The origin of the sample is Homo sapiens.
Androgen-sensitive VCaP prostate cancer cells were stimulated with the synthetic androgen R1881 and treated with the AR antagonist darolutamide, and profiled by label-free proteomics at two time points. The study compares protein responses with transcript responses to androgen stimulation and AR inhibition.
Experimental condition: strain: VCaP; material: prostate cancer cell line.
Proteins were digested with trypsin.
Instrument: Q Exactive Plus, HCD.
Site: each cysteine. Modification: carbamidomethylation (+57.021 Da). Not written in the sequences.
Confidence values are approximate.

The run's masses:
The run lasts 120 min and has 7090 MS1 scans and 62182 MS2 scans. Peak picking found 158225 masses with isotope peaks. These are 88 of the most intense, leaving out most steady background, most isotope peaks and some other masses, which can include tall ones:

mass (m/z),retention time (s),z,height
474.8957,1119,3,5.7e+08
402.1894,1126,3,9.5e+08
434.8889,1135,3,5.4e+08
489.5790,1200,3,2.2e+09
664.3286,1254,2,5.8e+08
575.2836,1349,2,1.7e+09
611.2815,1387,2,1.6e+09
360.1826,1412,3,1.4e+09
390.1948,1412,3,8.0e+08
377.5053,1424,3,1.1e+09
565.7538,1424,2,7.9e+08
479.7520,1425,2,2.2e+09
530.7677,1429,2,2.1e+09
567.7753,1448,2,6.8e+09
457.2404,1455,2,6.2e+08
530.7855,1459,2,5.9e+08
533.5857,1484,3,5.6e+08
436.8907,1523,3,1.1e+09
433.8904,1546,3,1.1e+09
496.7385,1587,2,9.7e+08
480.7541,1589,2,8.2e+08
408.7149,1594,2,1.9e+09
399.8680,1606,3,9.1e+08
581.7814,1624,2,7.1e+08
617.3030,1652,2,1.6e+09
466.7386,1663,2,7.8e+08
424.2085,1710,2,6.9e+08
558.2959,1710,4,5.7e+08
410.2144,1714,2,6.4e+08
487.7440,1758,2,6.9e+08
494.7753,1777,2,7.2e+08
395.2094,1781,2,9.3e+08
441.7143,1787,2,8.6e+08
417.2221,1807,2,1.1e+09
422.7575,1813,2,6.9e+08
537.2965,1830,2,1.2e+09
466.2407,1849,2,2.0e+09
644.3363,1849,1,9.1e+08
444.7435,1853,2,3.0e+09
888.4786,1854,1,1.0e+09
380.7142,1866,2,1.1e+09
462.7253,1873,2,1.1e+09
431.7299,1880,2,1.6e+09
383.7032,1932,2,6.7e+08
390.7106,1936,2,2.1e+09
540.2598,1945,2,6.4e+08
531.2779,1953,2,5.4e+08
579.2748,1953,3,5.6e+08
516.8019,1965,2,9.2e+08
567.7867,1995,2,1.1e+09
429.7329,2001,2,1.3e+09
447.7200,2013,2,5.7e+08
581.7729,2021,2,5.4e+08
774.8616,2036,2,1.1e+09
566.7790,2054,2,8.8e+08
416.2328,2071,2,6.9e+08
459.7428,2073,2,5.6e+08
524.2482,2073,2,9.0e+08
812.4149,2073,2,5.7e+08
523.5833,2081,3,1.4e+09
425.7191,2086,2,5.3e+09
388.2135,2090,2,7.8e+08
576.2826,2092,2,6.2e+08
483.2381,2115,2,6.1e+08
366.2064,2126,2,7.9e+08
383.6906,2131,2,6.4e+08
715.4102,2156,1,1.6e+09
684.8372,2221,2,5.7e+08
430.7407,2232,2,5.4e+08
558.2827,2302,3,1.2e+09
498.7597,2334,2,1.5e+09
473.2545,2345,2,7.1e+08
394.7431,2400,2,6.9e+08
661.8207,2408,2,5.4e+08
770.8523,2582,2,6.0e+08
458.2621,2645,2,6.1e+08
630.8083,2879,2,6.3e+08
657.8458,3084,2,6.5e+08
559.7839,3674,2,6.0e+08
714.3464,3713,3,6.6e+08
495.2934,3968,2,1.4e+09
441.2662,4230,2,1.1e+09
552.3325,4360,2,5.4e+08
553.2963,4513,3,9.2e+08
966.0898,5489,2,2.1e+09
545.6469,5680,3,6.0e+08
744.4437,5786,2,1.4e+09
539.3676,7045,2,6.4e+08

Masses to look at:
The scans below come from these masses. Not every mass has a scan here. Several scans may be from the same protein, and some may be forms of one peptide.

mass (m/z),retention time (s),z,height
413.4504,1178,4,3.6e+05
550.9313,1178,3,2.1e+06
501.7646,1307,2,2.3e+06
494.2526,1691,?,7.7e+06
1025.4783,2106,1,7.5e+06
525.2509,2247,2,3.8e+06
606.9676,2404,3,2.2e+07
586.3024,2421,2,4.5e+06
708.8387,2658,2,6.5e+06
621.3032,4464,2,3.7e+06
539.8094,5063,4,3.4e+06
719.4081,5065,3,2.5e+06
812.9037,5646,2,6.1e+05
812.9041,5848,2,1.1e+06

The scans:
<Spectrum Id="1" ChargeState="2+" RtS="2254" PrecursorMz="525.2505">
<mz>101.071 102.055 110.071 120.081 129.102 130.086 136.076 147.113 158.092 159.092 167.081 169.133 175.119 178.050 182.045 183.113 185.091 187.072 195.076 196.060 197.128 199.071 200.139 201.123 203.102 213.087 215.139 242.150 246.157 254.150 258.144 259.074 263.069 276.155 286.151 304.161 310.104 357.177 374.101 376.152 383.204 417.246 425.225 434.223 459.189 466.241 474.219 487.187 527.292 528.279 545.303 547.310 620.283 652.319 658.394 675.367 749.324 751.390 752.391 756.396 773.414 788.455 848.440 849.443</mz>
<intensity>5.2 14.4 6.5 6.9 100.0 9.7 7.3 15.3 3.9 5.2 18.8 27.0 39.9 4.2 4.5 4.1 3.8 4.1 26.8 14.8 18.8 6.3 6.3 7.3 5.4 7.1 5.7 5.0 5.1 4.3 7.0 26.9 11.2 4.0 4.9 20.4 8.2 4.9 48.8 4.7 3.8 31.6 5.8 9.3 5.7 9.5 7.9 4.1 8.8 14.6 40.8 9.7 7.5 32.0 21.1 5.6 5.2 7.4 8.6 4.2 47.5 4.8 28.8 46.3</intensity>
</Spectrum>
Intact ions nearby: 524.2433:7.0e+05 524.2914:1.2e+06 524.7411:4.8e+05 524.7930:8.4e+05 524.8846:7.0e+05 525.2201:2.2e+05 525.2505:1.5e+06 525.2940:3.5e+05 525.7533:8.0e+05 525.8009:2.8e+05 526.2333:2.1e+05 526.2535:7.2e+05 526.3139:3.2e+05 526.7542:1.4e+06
Putative peptide: EM[Oxidation]DLQIER
Match confidence: almost certain, 99%
Close rivals: -
Explained peaks:
y1	175.119
y2	304.161
y3	417.246
y4	545.303
y6	773.414
y1-17	158.092
y2-18	286.151
y4-18	527.292
y4-17	528.279
b2-64	213.087
b2-18	259.074
b3-18	374.101
b4-18	487.187
a1	102.055
internal DLQ	357.177
internal M[Oxidation]DL	376.152
imm. Q	101.071
Probable co-eluting peptide: AKPVWYAGR, 2+, precursor 524.29. Ions: b2 200.139, y4 466.241, y5 652.319, y6 751.390, y7 848.440

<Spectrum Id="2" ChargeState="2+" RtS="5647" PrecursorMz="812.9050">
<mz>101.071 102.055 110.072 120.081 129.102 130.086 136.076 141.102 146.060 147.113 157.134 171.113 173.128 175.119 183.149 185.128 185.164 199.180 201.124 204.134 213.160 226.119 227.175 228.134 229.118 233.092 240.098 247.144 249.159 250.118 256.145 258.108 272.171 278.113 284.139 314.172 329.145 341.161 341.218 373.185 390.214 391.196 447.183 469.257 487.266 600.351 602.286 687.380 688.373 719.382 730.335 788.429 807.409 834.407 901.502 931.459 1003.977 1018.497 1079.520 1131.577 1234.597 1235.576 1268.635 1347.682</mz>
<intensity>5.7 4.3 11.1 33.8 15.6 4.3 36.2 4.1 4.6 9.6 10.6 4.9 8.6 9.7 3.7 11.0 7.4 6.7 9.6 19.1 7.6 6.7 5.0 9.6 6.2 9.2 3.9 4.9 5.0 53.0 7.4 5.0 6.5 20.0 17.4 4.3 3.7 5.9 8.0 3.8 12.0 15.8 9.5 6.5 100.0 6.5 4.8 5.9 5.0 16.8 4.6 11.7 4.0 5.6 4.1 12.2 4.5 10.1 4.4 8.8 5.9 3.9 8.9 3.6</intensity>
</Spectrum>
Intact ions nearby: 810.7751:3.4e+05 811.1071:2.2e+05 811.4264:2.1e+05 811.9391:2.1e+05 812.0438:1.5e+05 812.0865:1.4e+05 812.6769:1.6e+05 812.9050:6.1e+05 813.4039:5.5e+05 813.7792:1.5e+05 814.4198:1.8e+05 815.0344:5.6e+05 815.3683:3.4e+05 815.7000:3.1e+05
Putative peptide: NYLDW[Dioxidation]LTSIPWGK
Match confidence: highly likely, 90%
Close rivals: -
Explained peaks:
y1	147.113
y2	204.134
y3	390.214
y4	487.266
y5	600.351
y6	687.380
y7	788.429
y8	901.502
y10	1234.597
y11	1347.682
b2	278.113
b3	391.196
b10	1235.576
y1-18	129.102
y1-17	130.086
y4-18	469.257
b3-18	373.185
a2	250.118
internal SI-28	173.128
internal SI	201.124
internal LD	229.118
internal PW-28	256.145
internal PW	284.139
internal PWG	341.161
internal LDW[Dioxidation]	447.183
imm. Y	136.076

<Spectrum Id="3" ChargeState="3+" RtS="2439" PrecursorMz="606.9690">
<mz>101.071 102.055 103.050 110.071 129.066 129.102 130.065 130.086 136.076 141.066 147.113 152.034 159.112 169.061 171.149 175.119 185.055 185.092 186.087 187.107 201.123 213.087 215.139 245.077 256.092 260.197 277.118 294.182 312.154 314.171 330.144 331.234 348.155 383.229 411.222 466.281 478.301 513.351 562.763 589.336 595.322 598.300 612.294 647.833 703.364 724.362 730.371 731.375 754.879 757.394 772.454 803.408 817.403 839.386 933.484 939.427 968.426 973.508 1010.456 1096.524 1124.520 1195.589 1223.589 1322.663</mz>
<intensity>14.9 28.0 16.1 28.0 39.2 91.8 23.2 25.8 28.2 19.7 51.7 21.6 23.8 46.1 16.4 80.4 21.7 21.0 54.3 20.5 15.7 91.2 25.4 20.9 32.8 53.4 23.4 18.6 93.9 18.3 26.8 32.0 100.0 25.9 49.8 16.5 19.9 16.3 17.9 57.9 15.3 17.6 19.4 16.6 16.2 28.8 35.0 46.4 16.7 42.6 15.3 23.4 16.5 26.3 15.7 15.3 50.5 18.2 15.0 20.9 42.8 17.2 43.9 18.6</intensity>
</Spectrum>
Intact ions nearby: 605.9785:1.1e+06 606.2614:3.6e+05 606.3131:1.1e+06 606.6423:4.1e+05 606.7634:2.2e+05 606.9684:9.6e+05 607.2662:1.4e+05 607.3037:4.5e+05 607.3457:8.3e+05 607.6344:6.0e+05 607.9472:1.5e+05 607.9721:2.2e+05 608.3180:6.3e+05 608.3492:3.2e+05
Putative peptide: GQPDVVVK[Formyl]EDEEYKR
Match confidence: highly likely, 85%
Close rivals: -
Explained peaks:
y1	175.119
y3	466.281
y4	595.322
y5	724.362
y6	839.386
y7	968.426
y8	1124.520
y8^2+	562.763
y9	1223.589
y9^2+	612.294
y10	1322.663
y13^2+	817.403
b2	186.087
b2-17	169.061
internal PDV	312.154
internal DVV	314.171
internal PDVV	411.222
imm. Q	101.071
imm. E	102.055
imm. Y	136.076

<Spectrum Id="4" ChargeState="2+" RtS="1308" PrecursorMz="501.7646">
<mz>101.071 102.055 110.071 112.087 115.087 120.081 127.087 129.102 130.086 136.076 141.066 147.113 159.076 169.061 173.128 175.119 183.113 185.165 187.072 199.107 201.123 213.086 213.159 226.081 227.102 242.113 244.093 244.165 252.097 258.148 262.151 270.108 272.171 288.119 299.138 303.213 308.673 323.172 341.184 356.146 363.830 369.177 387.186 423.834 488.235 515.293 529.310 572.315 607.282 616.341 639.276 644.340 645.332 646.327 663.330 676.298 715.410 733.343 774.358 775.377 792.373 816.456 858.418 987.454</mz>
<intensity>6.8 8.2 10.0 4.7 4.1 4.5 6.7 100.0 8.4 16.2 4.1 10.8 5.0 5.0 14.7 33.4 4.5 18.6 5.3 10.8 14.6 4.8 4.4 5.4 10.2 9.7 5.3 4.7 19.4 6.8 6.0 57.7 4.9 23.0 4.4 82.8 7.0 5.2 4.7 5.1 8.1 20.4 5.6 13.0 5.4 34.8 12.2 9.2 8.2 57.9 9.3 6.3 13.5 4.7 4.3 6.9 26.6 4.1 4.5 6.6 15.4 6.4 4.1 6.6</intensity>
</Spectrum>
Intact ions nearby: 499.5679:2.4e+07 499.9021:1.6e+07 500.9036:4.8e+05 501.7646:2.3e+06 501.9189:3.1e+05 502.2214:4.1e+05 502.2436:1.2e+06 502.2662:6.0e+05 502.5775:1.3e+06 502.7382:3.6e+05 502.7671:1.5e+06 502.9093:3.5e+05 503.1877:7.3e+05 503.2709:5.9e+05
Putative peptide: [Formyl]-GTTVTPDKR
Match confidence: highly likely, 85%
Close rivals: -
Explained peaks:
y1	175.119
y2	303.213
y4	515.293
y4^2+	258.148
y5	616.341
y5^2+	308.673
y6	715.410
y7	816.456
b2	187.072
b3	288.119
b4	387.186
b5	488.235
b2-18	169.061
b3-18	270.108
b4-18	369.177
a2	159.076
internal TV-28	173.128
internal TV-18	183.113
internal TP	199.107
internal TV	201.123
internal PD	213.086
internal PDK	341.184
imm. R-17	112.087

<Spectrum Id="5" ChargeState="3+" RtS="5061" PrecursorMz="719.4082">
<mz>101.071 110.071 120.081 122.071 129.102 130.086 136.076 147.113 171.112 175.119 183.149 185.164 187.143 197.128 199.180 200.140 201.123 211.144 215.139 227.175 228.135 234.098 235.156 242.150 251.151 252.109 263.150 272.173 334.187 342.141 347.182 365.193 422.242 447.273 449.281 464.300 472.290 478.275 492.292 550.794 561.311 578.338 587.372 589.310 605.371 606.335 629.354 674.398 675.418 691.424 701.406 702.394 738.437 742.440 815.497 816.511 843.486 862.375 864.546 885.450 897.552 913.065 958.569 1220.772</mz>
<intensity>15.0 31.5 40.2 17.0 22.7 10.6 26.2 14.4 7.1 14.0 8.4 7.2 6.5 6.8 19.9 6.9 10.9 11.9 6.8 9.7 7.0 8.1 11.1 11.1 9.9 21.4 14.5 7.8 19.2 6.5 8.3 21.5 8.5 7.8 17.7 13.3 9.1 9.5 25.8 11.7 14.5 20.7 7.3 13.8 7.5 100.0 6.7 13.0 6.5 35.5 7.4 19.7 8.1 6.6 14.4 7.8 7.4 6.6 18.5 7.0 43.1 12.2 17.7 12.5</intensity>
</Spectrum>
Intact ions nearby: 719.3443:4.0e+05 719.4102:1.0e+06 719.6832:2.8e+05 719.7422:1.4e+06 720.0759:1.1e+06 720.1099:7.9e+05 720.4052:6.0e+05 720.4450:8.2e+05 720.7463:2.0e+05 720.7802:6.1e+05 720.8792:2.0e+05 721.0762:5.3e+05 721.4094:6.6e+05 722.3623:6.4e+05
Putative peptide: LLQHHITEQLQDIVDILK
Match confidence: almost certain, 98%
Close rivals: -
Explained peaks:
y1	147.113
y3^2+	187.143
y5	587.372
y7	815.497
b2	227.175
b4	492.292
b5	629.354
b6	742.440
b7	843.486
b7^2+	422.242
b9^2+	550.794
y1-18	129.102
y1-17	130.086
a2	199.180
a4	464.300
imm. Q	101.071
imm. H	110.071

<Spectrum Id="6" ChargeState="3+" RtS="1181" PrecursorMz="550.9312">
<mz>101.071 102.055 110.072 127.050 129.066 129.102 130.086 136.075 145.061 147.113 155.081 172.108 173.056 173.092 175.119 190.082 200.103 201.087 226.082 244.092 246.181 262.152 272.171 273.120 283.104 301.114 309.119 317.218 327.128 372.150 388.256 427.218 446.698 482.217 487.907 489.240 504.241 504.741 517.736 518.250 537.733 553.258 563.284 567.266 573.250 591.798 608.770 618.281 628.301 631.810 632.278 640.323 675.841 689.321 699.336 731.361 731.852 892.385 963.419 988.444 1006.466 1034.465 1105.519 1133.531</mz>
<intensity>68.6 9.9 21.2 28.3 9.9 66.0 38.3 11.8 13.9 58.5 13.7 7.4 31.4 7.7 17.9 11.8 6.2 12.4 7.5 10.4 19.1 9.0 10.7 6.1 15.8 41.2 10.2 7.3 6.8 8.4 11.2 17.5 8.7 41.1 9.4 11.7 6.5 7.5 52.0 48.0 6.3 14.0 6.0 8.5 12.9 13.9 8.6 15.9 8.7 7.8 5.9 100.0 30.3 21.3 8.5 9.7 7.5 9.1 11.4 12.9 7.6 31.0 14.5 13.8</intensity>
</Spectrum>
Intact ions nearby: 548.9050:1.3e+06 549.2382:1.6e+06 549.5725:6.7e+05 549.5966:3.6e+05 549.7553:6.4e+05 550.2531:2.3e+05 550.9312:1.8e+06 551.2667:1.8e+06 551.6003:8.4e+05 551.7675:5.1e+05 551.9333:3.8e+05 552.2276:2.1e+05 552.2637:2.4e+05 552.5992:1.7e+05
Putative peptide: GDQAPGHDREAEAAVK
Match confidence: almost certain, 99%
Close rivals: -
Explained peaks:
y1	147.113
y2	246.181
y3	317.218
y4	388.256
y10^2+	563.284
y11^2+	591.798
y12^2+	640.323
y13^2+	675.841
b2	173.056
b3	301.114
b4	372.150
y1-18	129.102
y1-17	130.086
y12-17^2+	631.810
y14-17^2+	731.361
b3-18	283.104
a2	145.061
a3	273.120
imm. Q	101.071
imm. E	102.055
imm. H	110.072
Probable co-eluting peptide: IGNQAEGAGER, 2+, precursor 551.27. Ions: y1 175.119, y5 489.240, y6 618.281, y7 689.321, y10 988.444

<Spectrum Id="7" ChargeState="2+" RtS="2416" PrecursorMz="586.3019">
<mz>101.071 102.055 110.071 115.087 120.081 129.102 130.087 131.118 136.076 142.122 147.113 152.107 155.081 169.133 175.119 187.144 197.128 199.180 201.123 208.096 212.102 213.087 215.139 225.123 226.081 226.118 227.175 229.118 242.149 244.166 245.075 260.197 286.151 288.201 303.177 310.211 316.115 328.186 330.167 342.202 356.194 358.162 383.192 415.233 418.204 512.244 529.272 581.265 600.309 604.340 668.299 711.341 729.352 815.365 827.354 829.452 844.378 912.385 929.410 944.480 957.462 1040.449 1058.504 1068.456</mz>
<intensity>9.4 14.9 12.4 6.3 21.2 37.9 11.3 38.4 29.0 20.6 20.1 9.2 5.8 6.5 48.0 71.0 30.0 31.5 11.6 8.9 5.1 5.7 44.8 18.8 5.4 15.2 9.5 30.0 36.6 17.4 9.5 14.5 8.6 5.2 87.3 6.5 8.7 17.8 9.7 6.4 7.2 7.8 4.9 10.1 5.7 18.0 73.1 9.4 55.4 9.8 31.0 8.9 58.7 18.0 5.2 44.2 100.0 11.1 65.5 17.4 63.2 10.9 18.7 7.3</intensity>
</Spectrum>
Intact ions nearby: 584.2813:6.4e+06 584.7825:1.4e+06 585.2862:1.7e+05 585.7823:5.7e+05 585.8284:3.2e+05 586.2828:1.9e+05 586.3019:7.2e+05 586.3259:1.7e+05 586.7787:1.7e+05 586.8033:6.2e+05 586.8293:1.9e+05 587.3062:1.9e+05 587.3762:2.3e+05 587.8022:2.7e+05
Putative peptide: LTIDEAPQER
Match confidence: almost certain, 99%
Close rivals: -
Explained peaks:
y1	175.119
y4	529.272
y5	600.309
y6	729.352
y7	844.378
y8	957.462
y9	1058.504
b2	215.139
y2-18	286.151
y4-17	512.244
y6-18	711.341
y7-17	827.354
b2-18	197.128
b3-18	310.211
a2	187.144
internal ID-28	201.123
internal PQ	226.118
internal ID	229.118
internal DE	245.075
internal DEA	316.115
internal TID	330.167
internal IDE	358.162
imm. Q	101.071
imm. E	102.055
Probable co-eluting peptide: LIDPQTQVTR, 2+, precursor 585.83. Ions: b2 227.175, b3 342.202, y5 604.340, y7 829.452, y8 944.480

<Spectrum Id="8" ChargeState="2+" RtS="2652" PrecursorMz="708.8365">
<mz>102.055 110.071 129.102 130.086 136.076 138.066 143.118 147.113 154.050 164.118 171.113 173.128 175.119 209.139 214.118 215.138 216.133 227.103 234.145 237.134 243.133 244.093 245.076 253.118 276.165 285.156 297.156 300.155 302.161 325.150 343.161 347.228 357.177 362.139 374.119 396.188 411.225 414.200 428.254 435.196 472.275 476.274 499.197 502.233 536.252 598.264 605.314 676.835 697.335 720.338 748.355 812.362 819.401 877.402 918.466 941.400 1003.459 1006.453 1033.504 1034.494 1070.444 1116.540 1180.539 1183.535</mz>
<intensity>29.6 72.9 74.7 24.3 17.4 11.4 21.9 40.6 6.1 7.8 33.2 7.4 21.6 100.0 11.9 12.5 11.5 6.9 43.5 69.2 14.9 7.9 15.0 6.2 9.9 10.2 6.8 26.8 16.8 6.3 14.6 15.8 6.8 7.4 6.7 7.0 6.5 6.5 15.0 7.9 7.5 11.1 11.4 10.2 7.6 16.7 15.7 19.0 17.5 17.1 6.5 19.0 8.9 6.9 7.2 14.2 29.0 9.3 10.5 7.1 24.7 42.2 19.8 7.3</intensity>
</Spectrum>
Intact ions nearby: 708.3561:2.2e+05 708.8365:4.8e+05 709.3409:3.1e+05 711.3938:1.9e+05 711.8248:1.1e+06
Putative peptide: HVM[Oxidation]DVVDEELSK
Match confidence: almost certain, 99%
Close rivals: -
Explained peaks:
y1	147.113
y2	234.145
y3	347.228
y4	476.274
y5	605.314
y6	720.338
y7	819.401
y8	918.466
y9	1033.504
y10	1180.539
b2	237.134
b4	499.197
b5	598.264
b6	697.335
b7	812.362
b8	941.400
b9	1070.444
b10	1183.535
y1-18	129.102
y1-17	130.086
y2-18	216.133
y10-64	1116.540
b4-64	435.196
b8-64	877.402
b9-64	1006.453
a2	209.139
precursor-64^2+	676.835
internal EL-28	215.138
internal EL	243.133
internal DE	245.076
internal VM[Oxidation]D	362.139
internal DEE	374.119
imm. E	102.055
imm. H	110.071

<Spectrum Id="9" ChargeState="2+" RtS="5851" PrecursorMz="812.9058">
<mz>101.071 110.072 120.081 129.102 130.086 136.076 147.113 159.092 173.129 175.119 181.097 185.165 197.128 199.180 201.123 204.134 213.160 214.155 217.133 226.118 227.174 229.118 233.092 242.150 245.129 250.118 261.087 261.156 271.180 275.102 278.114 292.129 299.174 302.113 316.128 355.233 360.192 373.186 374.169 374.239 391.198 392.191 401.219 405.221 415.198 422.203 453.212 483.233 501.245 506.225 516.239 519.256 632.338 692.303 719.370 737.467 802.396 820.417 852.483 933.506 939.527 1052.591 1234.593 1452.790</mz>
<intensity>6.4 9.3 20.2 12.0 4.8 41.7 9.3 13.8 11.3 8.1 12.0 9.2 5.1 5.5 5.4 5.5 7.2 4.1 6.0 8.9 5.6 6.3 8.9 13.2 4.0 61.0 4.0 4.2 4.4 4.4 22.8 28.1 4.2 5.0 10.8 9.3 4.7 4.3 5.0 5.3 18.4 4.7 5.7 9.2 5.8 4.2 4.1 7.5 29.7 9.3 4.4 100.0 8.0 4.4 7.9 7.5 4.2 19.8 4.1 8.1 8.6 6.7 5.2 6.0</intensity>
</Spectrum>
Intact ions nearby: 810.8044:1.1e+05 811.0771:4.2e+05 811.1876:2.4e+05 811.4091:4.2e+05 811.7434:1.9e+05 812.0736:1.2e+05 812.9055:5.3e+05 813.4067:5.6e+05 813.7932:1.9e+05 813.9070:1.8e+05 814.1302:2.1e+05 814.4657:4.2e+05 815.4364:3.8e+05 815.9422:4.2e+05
The same precursor as scan 2, but 3 min later. A modification may sit on another residue here, which would move the fragments between the two sites. Recurring here: that scan's b2, b3, y1 and y2.
Putative peptide: NYLDWLTSIPW[Dioxidation]GK
Match confidence: highly likely, 90%
Close rivals: -
Explained peaks:
y1	147.113
y2	204.134
y3	422.203
y4	519.256
y5	632.338
y6	719.370
y6^2+	360.192
y7	820.417
y8	933.506
b2	278.114
b3	391.198
b4	506.225
b5	692.303
y1-18	129.102
y1-17	130.086
y4-18	501.245
b2-17	261.087
b3-18	373.186
b3-17	374.169
a2	250.118
internal SI-28	173.129
internal SI	201.123
internal LD	229.118
internal DW	302.113
internal PW[Dioxidation]	316.128
internal WLT	401.219
internal LDW	415.198
imm. Y	136.076
imm. W	159.092

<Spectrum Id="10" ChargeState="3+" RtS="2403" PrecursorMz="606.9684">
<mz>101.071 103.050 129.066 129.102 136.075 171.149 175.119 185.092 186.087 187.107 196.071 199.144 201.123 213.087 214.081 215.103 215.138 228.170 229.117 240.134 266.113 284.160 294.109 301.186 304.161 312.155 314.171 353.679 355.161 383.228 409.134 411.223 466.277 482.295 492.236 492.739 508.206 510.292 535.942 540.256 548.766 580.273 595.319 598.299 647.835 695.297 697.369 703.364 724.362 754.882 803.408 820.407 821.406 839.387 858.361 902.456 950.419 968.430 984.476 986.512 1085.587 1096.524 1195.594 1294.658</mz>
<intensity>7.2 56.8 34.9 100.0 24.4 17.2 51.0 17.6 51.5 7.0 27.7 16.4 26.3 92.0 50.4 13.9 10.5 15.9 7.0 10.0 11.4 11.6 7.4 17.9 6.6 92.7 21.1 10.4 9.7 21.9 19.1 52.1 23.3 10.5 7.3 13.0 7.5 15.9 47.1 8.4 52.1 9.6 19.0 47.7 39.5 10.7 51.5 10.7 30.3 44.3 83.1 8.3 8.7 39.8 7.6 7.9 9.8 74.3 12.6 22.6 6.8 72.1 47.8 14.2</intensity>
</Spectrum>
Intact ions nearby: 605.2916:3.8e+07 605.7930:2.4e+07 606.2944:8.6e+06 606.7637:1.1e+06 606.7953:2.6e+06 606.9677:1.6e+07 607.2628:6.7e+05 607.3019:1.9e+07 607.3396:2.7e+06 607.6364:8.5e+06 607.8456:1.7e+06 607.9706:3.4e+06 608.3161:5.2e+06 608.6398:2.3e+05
Putative peptide: unknown

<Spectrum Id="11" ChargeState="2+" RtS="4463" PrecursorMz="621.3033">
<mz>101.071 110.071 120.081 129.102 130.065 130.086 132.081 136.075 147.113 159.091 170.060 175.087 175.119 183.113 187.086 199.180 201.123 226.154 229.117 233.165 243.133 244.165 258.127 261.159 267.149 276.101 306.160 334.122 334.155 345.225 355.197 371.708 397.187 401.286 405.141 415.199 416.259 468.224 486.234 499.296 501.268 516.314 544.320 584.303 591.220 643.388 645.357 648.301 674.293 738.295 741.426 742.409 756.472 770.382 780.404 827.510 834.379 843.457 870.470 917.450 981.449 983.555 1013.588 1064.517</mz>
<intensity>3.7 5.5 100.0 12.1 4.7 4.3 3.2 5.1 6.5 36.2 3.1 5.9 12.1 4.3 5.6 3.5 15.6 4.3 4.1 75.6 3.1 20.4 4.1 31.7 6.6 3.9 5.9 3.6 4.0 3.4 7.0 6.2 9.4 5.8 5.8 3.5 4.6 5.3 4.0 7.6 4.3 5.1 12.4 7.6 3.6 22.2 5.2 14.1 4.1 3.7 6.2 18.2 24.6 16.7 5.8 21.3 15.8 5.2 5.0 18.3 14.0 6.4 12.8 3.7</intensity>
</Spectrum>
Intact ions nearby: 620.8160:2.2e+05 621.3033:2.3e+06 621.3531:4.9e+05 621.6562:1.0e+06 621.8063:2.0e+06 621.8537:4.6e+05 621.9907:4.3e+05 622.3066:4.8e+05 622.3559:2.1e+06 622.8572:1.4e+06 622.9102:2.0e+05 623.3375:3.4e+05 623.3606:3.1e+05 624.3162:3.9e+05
Putative peptide: LFFWM[Oxidation]QEPK
Match confidence: almost certain, 99%
Close rivals: -
Explained peaks:
y1	147.113
y2	244.165
y4	501.268
y5	648.301
y6	834.379
y7	981.449
b2	261.159
y1-18	129.102
y1-17	130.086
y2-18	226.154
y3-18	355.197
y5-64	584.303
y6-64	770.382
y7-64	917.450
y8-64	1064.517
a2	233.165
internal M[Oxidation]Q	276.101
internal FW-28	306.160
internal WM[Oxidation]	334.122
internal FW	334.155
internal M[Oxidation]QE	405.141
internal WM[Oxidation]QE	591.220
imm. Q	101.071
imm. F	120.081
imm. W	159.091
Probable co-eluting peptide: EVWALVQAGIR, 2+, precursor 621.35. Ions: y1 175.119, b2 229.117, y3 345.225, b3 415.199, y4 416.259, b4 486.234, y5 544.320, y6 643.388, y7 756.472, y8 827.510, y9 1013.588

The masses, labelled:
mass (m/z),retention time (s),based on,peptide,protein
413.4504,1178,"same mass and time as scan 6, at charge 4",GDQAPGHDREAEAAVK,SYTL1
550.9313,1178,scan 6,GDQAPGHDREAEAAVK,SYTL1
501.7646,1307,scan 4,[Formyl]-GTTVTPDKR,ADRM1
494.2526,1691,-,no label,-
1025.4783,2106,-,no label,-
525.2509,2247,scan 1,EM[Oxidation]DLQIER,PPM1H
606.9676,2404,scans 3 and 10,GQPDVVVK[Formyl]EDEEYKR,ACAT1
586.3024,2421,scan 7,LTIDEAPQER,SYTL1
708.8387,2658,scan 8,HVM[Oxidation]DVVDEELSK,LONP1
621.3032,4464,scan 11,LFFWM[Oxidation]QEPK,ADRM1
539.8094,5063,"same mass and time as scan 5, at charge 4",LLQHHITEQLQDIVDILK,PPM1H
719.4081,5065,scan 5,LLQHHITEQLQDIVDILK,PPM1H
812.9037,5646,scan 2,NYLDW[Dioxidation]LTSIPWGK,LONP1
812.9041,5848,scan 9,NYLDWLTSIPW[Dioxidation]GK,LONP1

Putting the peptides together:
- Scans 1 and 5: 2 peptides of Protein phosphatase 1H (PPM1H, Q9ULR3). These scans cover residues 165-182 and 251-258 of its 514 residues.
- Scans 2, 8 and 9: 2 peptides of Lon protease homolog, mitochondrial (LONP1, P36776). These scans cover residues 433-444 and 460-472 of its 959 residues.
- Scans 4 and 11: 2 peptides of Proteasomal ubiquitin receptor ADRM1 (ADRM1, Q16186). These scans cover residues 35-43 and 105-113 of its 407 residues.
- Scans 6 and 7: 2 peptides of Synaptotagmin-like protein 1 (SYTL1, Q8IYJ3). These scans cover residues 114-129 and 139-148 of its 562 residues.